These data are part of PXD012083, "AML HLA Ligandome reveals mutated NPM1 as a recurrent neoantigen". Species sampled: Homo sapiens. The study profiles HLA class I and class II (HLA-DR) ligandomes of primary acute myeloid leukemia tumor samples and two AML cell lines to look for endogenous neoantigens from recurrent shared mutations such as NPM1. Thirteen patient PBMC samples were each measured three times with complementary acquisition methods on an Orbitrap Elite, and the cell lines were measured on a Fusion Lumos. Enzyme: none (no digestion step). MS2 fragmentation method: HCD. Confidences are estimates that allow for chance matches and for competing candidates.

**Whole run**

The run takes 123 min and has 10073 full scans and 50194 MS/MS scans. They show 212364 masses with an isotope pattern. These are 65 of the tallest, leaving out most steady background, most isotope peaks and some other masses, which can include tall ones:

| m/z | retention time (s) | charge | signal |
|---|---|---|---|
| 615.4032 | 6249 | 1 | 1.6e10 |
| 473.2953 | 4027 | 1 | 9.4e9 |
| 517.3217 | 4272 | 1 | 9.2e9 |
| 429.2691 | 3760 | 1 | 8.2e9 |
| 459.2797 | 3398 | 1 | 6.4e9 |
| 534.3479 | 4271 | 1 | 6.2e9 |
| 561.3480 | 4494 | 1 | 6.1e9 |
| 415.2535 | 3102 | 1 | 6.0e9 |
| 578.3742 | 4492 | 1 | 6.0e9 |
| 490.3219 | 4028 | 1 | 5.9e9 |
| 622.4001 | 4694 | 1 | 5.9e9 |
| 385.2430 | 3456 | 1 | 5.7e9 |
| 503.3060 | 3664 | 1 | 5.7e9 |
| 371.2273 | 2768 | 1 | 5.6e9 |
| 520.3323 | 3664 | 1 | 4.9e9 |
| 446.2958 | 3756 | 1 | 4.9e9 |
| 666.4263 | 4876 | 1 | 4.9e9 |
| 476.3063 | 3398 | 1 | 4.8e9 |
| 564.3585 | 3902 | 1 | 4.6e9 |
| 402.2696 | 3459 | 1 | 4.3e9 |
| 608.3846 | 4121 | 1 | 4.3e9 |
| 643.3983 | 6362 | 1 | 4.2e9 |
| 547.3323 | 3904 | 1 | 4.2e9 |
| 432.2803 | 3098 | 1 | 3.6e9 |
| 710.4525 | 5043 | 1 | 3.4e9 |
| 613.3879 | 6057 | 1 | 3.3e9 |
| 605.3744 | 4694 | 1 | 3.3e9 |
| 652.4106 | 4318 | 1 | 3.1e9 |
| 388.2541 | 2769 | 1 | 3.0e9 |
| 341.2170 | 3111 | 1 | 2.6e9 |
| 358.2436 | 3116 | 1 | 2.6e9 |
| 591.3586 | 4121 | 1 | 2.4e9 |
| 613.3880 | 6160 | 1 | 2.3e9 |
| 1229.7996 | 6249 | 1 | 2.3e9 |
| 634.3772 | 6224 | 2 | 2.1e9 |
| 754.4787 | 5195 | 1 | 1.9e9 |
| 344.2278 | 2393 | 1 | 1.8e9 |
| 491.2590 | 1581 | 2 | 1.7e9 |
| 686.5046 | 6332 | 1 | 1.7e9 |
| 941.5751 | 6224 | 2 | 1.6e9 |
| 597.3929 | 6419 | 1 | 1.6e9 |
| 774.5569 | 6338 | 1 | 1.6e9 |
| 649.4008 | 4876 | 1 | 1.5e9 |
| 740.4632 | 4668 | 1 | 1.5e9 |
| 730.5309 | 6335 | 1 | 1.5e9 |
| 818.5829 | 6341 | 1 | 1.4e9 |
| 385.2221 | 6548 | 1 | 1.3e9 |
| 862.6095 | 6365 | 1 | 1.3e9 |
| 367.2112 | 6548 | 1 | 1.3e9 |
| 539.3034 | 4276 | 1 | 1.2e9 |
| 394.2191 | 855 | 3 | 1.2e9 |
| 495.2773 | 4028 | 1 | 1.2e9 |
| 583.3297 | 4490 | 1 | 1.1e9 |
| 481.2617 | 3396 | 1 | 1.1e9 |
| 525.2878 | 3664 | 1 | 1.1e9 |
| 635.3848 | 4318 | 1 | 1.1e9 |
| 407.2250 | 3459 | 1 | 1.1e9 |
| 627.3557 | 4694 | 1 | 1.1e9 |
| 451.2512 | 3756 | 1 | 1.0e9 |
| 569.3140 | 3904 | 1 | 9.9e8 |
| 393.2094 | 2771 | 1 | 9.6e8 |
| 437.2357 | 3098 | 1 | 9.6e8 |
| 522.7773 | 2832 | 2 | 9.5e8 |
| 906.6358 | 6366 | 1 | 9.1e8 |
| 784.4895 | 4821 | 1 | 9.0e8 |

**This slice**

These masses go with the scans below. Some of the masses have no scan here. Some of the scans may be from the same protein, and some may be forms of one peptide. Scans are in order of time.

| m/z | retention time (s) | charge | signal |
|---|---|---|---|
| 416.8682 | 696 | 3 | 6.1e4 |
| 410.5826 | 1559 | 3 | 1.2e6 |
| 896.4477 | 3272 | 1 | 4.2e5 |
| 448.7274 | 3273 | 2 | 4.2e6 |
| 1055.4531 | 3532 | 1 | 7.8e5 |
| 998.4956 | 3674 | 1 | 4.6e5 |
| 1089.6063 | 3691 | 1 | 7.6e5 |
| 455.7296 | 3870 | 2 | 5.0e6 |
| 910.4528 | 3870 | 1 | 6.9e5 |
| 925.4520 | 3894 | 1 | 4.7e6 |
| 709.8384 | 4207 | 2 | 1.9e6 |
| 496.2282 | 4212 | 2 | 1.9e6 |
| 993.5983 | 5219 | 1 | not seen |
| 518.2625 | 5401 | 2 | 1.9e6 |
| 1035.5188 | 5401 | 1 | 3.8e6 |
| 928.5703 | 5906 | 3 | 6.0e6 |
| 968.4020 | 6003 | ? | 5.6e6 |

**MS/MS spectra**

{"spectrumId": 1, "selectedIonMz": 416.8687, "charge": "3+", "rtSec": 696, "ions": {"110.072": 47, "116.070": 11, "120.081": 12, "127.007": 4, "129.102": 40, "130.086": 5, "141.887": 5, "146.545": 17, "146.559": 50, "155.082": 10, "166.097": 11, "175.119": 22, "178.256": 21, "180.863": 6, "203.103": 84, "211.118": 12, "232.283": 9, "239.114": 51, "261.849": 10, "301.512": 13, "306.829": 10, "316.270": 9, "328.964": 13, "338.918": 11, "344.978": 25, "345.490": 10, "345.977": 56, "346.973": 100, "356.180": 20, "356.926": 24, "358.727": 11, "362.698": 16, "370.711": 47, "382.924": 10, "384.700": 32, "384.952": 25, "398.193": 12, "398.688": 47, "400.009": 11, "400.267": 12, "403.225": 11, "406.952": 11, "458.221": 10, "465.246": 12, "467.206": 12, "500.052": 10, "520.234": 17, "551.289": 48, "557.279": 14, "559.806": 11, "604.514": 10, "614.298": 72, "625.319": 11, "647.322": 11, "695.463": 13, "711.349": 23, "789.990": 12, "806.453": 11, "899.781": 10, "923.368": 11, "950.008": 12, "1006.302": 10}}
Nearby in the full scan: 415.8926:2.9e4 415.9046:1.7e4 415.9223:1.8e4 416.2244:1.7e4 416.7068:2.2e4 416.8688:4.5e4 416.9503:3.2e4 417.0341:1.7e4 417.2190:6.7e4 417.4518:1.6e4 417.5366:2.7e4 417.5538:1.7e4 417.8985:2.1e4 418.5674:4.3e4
Proposed sequence: HTPMAPGGSTHR (0.99)
Protein: ARF GTPase-activating protein GIT1 (GIT1, Q9Y2X7)
Identified fragments: 110.072 = imm H; 175.119 = y1; 211.118 = a2; 239.114 = b2; 356.180 = y7^2+; 467.206 = b4; 520.234 = b5-18; 557.279 = y5; 614.298 = y6; 711.349 = y7

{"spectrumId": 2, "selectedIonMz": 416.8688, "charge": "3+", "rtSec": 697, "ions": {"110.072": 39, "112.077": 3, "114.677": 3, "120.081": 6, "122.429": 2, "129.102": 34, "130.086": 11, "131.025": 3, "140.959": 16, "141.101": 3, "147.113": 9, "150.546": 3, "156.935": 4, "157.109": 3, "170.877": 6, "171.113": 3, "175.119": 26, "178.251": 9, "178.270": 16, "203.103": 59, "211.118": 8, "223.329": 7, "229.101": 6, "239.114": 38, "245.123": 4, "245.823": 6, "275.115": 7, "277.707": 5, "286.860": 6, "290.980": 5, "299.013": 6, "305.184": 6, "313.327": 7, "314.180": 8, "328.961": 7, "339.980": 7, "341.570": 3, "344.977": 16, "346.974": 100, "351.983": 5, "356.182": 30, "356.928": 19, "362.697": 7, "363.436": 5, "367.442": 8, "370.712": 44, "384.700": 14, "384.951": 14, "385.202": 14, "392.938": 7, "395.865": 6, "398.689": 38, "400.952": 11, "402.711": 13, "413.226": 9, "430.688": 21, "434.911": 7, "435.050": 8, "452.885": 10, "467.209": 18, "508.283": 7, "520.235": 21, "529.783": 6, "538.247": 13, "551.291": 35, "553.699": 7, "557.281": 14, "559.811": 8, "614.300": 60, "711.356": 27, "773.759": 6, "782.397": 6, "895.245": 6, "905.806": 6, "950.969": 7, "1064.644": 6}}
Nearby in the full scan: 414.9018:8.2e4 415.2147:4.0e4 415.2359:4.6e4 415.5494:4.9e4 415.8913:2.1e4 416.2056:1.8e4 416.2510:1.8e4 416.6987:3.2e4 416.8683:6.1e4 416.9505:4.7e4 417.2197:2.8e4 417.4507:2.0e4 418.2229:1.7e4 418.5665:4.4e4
The same precursor as scan 1 and at about the same time. Recurring here: that scan's b2, b4, y1, y5, y6, y7 and y7^2+.
Proposed sequence: HTPMAPGGSTHR (0.99)
Protein: ARF GTPase-activating protein GIT1 (GIT1, Q9Y2X7)
Identified fragments: 110.072 = imm H; 157.109 = y1-18; 175.119 = y1; 211.118 = a2; 239.114 = b2; 356.182 = y7^2+; 413.226 = y3; 467.209 = b4; 520.235 = b5-18; 538.247 = b5; 557.281 = y5; 614.300 = y6; 711.356 = y7; 782.397 = y8

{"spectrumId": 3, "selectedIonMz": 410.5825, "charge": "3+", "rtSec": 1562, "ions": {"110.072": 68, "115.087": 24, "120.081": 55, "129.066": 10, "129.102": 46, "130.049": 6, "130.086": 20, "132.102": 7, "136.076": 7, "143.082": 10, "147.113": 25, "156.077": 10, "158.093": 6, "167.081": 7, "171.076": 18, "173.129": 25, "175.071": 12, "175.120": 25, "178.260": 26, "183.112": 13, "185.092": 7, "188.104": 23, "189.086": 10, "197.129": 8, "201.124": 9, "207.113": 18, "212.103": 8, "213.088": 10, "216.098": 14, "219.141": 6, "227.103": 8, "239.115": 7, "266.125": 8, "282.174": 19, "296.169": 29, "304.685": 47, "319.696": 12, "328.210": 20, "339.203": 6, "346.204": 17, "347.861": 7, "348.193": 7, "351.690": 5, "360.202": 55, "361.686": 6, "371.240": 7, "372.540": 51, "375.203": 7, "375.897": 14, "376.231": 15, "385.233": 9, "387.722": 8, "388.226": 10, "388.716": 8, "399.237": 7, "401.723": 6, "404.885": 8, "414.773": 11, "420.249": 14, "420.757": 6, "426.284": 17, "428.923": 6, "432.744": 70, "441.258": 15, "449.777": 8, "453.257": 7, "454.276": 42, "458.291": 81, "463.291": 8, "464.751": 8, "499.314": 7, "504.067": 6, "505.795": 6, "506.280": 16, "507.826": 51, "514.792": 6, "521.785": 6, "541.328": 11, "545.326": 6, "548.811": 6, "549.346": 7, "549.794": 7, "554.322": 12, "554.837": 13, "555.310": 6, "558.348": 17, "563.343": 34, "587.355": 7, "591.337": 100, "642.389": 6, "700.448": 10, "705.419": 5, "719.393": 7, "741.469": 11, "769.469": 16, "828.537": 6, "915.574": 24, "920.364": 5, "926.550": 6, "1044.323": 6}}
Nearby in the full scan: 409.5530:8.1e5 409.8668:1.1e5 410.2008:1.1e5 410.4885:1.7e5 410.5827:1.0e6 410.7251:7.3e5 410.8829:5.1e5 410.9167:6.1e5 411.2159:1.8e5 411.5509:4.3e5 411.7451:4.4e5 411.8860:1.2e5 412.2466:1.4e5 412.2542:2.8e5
Proposed sequence: NTVSKIRGQVK (0.99)
Protein: Endophilin-A2 (SH3GL1, Q99961) (or a close relative)
Identified fragments: 129.102 = y1-18; 130.086 = y1-17; 147.113 = y1; 188.104 = a2; 216.098 = b2; 414.773 = y7^2+; 449.777 = y8-17^2+; 458.291 = y8^2+; 499.314 = y9-17^2+; 507.826 = y9^2+; 549.346 = y10-18^2+; 558.348 = y10^2+; 587.355 = y5; 700.448 = y6; 828.537 = y7; 915.574 = y8

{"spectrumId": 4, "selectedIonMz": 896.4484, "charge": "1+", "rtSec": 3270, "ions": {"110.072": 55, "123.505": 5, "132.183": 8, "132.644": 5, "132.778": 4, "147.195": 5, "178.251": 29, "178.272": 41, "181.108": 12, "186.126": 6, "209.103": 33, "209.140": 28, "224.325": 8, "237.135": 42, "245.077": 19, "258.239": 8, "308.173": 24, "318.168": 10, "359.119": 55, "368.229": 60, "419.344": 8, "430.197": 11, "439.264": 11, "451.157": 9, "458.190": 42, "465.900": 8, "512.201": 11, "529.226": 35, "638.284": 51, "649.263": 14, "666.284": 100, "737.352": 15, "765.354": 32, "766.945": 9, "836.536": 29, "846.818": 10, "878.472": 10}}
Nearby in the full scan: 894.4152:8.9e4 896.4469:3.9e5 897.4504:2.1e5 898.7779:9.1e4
Proposed sequence: DENVAHVL (0.99)
Protein: Integrin alpha-4 (ITGA4, P13612)
Identified fragments: 110.072 = imm H; 181.108 = int AH-28; 209.103 = int AH; 209.140 = int HV-28; 237.135 = int HV; 245.077 = b2; 308.173 = int VAH; 359.119 = b3; 368.229 = y3; 439.264 = y4; 458.190 = b4; 512.201 = b5-17; 529.226 = b5; 649.263 = b6-17; 666.284 = b6; 737.352 = a7; 765.354 = b7

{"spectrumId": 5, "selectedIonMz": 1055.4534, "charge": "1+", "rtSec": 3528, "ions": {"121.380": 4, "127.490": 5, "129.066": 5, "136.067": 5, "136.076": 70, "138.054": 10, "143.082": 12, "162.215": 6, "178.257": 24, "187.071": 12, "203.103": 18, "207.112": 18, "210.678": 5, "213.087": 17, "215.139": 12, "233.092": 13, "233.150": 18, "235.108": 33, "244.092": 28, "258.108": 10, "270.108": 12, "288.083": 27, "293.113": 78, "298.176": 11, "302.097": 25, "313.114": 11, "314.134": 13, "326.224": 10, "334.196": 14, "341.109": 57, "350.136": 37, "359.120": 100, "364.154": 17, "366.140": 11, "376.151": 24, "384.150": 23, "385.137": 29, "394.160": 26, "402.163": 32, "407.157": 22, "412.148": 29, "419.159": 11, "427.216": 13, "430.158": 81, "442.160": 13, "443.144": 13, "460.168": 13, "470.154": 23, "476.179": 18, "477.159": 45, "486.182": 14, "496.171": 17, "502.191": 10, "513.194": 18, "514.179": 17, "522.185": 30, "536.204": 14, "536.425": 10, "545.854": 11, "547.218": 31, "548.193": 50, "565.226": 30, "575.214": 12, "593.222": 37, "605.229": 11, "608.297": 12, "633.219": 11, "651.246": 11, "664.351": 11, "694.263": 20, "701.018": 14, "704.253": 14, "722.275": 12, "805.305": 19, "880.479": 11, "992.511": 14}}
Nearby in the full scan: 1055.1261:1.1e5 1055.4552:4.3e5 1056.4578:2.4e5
Proposed sequence: AGDDAYETTL (0.99)
Protein: Integrin alpha-4 (ITGA4, P13612)
Identified fragments: 129.066 = b2; 136.076 = imm Y; 215.139 = y2-18; 233.150 = y2; 244.092 = b3; 288.083 = int GDD; 302.097 = int DDA; 334.196 = y3; 350.136 = int DAY; 359.120 = b4; 364.154 = int AYE; 376.151 = int YET-18; 394.160 = int YET; 402.163 = a5; 412.148 = b5-18; 430.158 = b5; 565.226 = a6; 575.214 = b6-18; 593.222 = b6; 608.297 = y5-18; 704.253 = b7-18; 805.305 = b8-18

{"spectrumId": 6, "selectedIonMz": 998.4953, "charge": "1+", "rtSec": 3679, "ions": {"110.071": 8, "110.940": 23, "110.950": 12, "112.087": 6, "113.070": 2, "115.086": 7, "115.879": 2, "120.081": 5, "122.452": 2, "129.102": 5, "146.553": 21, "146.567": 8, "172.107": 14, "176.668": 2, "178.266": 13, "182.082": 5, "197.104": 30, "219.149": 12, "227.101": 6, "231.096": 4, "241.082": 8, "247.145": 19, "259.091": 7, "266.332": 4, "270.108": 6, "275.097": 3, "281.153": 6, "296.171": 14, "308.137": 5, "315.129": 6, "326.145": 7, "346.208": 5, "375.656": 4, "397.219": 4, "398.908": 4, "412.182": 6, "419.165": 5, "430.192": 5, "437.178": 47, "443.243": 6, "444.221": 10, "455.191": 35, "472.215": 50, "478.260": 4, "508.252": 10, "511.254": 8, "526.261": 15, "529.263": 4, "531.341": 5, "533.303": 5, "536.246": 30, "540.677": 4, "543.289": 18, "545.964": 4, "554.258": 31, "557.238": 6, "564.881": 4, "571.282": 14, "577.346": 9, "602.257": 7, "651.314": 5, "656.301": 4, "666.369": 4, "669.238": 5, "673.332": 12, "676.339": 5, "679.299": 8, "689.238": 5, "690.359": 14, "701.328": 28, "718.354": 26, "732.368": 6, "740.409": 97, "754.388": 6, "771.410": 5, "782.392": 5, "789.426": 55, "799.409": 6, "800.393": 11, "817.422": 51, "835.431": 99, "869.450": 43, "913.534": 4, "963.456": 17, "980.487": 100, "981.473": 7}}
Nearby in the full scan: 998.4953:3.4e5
Proposed sequence: EEGRVFVY (0.99)
Protein: Integrin alpha-4 (ITGA4, P13612)
Identified fragments: 112.087 = imm R-17; 120.081 = imm F; 182.082 = y1; 219.149 = int VF-28; 231.096 = a2; 247.145 = int VF; 259.091 = b2; 281.153 = y2; 444.221 = a4; 455.191 = b4-17; 472.215 = b4; 543.289 = a5; 554.258 = b5-17; 571.282 = b5; 666.369 = y5-17; 690.359 = a6; 701.328 = b6-17; 718.354 = b6; 740.409 = y6; 789.426 = a7; 799.409 = b7-18; 800.393 = b7-17; 817.422 = b7; 869.450 = y7; 980.487 = parent-18; 981.473 = parent-17

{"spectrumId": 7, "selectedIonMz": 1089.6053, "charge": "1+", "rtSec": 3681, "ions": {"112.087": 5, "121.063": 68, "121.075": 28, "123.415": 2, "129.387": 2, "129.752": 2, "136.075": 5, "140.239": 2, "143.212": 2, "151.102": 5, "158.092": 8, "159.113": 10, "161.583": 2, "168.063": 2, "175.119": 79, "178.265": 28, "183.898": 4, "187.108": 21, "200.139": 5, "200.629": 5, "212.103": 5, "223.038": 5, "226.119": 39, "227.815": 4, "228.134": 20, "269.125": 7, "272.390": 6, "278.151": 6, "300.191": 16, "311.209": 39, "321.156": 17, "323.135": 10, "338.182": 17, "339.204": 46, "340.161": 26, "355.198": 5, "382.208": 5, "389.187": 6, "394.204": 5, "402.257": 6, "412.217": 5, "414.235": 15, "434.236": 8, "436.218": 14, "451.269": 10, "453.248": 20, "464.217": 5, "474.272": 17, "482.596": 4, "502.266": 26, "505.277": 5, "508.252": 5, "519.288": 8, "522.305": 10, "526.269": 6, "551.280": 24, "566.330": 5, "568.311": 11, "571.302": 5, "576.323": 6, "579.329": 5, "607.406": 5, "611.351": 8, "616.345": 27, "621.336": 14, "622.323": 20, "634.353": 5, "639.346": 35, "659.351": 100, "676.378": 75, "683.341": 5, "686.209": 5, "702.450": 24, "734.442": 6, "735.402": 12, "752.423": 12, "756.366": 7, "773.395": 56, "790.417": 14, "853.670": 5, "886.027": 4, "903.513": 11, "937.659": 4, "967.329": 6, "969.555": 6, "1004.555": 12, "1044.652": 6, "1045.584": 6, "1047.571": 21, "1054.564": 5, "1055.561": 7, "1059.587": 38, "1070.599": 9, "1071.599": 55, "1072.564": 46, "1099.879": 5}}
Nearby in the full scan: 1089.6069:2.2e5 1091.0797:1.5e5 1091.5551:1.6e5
Proposed sequence: SVINPGAIYR (0.99)
Protein: Integrin alpha-4 (ITGA4, P13612)
Identified fragments: 112.087 = imm R-17; 136.075 = imm Y; 159.113 = a2; 175.119 = y1; 187.108 = b2; 200.139 = int IN-28; 212.103 = int NP; 226.119 = int PGA; 228.134 = int IN; 269.125 = int NPG; 300.191 = b3; 338.182 = y2; 339.204 = int PGAI; 340.161 = int NPGA; 382.208 = int INPG; 414.235 = b4; 451.269 = y3; 502.266 = int PGAIY; 522.305 = y4; 551.280 = b6-17; 568.311 = b6; 579.329 = y5; 611.351 = a7; 621.336 = b7-18; 622.323 = b7-17; 639.346 = b7; 659.351 = y6-17; 676.378 = y6; 735.402 = b8-17; 752.423 = b8; 773.395 = y7-17; 790.417 = y7; 903.513 = y8; 1071.599 = parent-18; 1072.564 = parent-17

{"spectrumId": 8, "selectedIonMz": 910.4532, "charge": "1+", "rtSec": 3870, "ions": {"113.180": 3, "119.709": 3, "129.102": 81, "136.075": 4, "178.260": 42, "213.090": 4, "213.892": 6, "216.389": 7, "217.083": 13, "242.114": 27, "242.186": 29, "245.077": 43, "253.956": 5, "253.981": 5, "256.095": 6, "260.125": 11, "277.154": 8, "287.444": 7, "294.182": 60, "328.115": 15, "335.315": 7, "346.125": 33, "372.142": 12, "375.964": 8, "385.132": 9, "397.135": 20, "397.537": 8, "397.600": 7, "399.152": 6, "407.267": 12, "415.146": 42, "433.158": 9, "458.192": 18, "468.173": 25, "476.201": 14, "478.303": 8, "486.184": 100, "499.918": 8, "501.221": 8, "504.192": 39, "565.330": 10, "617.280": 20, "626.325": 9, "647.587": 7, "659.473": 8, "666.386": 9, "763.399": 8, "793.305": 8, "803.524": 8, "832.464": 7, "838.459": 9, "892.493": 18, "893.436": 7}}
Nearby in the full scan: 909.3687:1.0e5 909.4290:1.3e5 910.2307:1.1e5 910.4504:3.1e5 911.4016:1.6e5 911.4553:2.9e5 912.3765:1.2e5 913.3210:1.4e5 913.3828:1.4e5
Proposed sequence: DETSALKF (0.99)
Protein: Integrin alpha-4 (ITGA4, P13612)
Identified fragments: 217.083 = a2; 242.114 = int TSA-18; 242.186 = int LK; 245.077 = b2; 260.125 = int TSA; 294.182 = y2; 346.125 = b3; 407.267 = y3; 415.146 = b4-18; 433.158 = b4; 476.201 = a5; 478.303 = y4; 486.184 = b5-18; 504.192 = b5; 565.330 = y5; 617.280 = b6; 666.386 = y6; 893.436 = parent-17

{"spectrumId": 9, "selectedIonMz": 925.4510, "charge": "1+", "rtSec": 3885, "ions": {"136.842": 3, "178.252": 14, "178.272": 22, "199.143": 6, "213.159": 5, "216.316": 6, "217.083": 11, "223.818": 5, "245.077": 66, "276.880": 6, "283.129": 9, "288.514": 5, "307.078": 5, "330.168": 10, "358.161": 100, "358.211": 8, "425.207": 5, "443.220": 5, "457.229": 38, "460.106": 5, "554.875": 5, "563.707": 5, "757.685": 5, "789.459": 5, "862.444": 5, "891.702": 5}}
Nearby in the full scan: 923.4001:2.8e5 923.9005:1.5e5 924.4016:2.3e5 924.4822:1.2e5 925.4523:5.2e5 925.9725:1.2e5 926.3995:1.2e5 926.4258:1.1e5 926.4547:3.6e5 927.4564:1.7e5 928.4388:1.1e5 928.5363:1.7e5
Proposed sequence: DEIVVSTY (0.98)
Protein: BBSome complex member BBS7 (BBS7, Q8IWZ6)
Identified fragments: 199.143 = int VV; 213.159 = int IV; 217.083 = a2; 245.077 = b2; 283.129 = y2; 330.168 = a3; 358.161 = b3; 457.229 = b4

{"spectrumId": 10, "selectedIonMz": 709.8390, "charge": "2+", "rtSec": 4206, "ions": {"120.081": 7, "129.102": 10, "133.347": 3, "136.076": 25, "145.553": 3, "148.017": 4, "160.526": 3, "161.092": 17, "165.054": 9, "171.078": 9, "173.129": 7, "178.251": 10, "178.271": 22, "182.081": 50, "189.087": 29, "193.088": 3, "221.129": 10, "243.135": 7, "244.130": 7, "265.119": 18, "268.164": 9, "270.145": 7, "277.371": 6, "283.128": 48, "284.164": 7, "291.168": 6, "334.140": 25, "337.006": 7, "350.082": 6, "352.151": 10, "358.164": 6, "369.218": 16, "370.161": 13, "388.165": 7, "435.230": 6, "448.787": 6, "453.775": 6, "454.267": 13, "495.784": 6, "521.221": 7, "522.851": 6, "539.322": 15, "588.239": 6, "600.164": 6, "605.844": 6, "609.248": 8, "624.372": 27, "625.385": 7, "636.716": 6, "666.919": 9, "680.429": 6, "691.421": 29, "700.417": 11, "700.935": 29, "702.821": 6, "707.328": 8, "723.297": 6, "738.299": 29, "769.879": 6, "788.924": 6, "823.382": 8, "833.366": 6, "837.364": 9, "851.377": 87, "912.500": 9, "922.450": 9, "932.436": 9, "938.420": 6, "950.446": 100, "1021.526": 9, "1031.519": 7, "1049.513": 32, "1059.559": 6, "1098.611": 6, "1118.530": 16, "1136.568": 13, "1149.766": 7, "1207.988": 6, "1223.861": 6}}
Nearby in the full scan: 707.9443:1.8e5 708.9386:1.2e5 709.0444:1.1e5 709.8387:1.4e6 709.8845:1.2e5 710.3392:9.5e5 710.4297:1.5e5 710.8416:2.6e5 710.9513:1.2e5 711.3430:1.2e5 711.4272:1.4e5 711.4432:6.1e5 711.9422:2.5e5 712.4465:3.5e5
Compared with scan 9, the neutral mass is about 493.22 Da heavier. Recurring here: scan 9's y2. Moved by the same mass: that scan's b2 to 738.299 (b6 here), b3 to 851.377 (b7 here), b4 to 950.446 (b8 here).
Proposed sequence: KDSYDEIVVSTY (0.99)
Protein: BBSome complex member BBS7 (BBS7, Q8IWZ6)
Identified fragments: 136.076 = imm Y; 161.092 = int ST-28; 171.078 = int ST-18; 182.081 = y1; 189.087 = int ST; 243.135 = int EI; 244.130 = b2; 265.119 = y2-18; 283.128 = y2; 352.151 = y3-18; 358.164 = int DEI; 370.161 = y3; 521.221 = int YDEI; 609.248 = b5; 738.299 = b6; 823.382 = a7; 833.366 = b7-18; 851.377 = b7; 922.450 = a8; 932.436 = b8-18; 950.446 = b8; 1021.526 = a9; 1031.519 = b9-18; 1049.513 = b9; 1118.530 = b10-18

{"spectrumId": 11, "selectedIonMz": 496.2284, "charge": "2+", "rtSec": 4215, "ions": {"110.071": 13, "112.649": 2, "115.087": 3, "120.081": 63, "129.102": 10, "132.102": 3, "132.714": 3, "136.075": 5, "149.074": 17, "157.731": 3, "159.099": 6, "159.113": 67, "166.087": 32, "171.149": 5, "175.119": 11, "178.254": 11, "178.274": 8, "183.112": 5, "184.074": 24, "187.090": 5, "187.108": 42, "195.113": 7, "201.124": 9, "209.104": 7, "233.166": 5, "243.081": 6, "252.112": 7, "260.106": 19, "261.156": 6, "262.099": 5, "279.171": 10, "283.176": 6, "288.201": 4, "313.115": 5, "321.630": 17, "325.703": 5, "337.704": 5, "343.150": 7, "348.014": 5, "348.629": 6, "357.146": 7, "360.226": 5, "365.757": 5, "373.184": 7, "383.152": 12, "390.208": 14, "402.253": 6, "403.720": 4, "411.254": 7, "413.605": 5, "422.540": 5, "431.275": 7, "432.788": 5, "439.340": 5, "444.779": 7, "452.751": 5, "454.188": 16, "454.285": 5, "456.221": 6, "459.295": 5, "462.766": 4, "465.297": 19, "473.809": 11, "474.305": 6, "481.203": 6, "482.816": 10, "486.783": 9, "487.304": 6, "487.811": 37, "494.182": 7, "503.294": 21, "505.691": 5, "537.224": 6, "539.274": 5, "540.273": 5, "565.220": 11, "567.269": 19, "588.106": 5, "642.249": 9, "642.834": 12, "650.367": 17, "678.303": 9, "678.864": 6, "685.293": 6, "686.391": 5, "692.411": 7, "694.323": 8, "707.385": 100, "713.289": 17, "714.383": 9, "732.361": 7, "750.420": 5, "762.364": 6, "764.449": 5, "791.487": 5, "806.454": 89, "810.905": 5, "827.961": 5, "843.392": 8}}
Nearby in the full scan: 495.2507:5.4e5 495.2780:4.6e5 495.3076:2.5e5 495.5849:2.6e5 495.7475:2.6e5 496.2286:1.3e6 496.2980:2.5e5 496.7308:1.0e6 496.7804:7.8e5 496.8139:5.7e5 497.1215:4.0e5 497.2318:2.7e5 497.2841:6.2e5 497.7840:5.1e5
Proposed sequence: MQMNHALF (0.70)
Protein: 1-phosphatidylinositol 4,5-bisphosphate phosphodiesterase gamma-2 (PLCG2, P16885), if the peptide is right
Identified fragments: 110.071 = imm H; 120.081 = imm F; 166.087 = y1; 243.081 = b2-17; 260.106 = b2; 279.171 = y2; 313.115 = b5-17^2+; 321.630 = b5^2+; 348.629 = b6-17^2+; 357.146 = b6^2+; 642.249 = b5; 685.293 = a6; 713.289 = b6; 732.361 = y6; 843.392 = y7-17

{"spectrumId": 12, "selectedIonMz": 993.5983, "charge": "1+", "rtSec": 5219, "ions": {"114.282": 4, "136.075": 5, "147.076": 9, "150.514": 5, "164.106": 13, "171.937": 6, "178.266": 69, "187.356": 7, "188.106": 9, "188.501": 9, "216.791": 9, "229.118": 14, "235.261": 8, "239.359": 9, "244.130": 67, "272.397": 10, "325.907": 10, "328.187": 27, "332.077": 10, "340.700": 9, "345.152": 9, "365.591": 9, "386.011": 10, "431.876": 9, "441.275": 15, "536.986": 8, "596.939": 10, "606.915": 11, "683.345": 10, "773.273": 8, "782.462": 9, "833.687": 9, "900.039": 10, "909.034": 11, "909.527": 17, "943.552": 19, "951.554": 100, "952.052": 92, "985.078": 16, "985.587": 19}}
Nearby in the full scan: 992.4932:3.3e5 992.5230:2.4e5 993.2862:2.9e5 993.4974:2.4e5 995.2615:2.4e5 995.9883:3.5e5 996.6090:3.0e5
Proposed sequence: VEVLVPLPQ (0.65); VEVIVPLPQ (0.35)
Protein: Endophilin-A2 (SH3GL1, Q99961) (or a close relative)
Identified fragments, assuming the first: 147.076 = y1; 229.118 = b2; 244.130 = y2; 328.187 = b3; 441.275 = b4

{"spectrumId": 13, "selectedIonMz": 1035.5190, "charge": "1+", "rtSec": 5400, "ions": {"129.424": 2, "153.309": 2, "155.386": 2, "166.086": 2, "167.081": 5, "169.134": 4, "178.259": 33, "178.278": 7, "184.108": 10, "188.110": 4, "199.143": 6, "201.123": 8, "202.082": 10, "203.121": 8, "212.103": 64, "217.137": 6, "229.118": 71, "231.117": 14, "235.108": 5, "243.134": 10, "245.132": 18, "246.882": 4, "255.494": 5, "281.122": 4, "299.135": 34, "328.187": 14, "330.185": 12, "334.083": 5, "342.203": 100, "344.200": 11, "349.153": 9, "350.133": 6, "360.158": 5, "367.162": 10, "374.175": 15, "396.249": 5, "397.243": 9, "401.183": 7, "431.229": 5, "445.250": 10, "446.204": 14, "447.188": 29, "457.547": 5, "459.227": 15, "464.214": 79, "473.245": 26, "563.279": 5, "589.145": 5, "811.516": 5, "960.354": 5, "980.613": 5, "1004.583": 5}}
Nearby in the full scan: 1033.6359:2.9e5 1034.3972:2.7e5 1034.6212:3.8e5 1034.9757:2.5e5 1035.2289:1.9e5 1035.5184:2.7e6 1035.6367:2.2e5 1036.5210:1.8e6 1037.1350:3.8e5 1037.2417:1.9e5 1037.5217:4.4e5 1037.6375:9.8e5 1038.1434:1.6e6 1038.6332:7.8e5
Proposed sequence: VEIMVPNSF (0.99)
Protein: Integrin alpha-4 (ITGA4, P13612)
Identified fragments: 166.086 = y1; 184.108 = int PN-28; 201.123 = a2; 202.082 = int NS; 203.121 = int MV-28; 212.103 = int PN; 217.137 = int IM-28; 229.118 = b2; 231.117 = int MV; 235.108 = y2-18; 243.134 = int EI; 245.132 = int IM; 281.122 = int PNS-18; 299.135 = int PNS; 342.203 = b3; 344.200 = int IMV; 349.153 = y3-18; 367.162 = y3; 374.175 = int EIM; 445.250 = a4; 446.204 = y4-18; 447.188 = y4-17; 464.214 = y4; 473.245 = b4; 563.279 = y5

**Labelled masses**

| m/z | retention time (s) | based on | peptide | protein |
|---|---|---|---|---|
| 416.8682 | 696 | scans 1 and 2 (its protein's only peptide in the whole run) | HTPMAPGGSTHR | GIT1 (rests on one peptide) |
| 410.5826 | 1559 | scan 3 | NTVSKIRGQVK | SH3GL1 (or a close relative) |
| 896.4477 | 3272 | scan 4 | DENVAHVL | ITGA4 |
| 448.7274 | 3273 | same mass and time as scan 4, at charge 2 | DENVAHVL | ITGA4 |
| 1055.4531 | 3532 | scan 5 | AGDDAYETTL | ITGA4 |
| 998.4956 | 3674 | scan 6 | EEGRVFVY | ITGA4 |
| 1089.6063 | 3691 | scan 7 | SVINPGAIYR | ITGA4 |
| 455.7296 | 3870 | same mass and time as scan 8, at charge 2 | DETSALKF | ITGA4 |
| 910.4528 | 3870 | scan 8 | DETSALKF | ITGA4 |
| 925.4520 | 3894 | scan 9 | DEIVVSTY | BBS7 |
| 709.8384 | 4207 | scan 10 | KDSYDEIVVSTY | BBS7 |
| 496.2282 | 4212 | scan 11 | MQMNHALF (uncertain) | PLCG2, if the peptide is right |
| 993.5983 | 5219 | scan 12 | VEVLVPLPQ (I or L uncertain) | SH3GL1 (or a close relative) |
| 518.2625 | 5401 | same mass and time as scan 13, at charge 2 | VEIMVPNSF | ITGA4 |
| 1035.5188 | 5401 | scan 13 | VEIMVPNSF | ITGA4 |
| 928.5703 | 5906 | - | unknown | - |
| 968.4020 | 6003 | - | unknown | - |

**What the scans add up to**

- Scans 3 and 12: 2 peptides of Endophilin-A2 (SH3GL1, Q99961). These scans cover residues 72-82 and 360-368 of its 368 residues. Each could also come from a close relative.
- Scans 4, 5, 6, 7, 8 and 13: 6 peptides of Integrin alpha-4 (ITGA4, P13612). These scans cover residues 81-90, 335-342, 666-675, 824-832, 929-936 and 956-963 of its 1032 residues.
- Scans 9 and 10: 2 peptides of BBSome complex member BBS7 (BBS7, Q8IWZ6). These scans cover residues 299-310 of its 715 residues.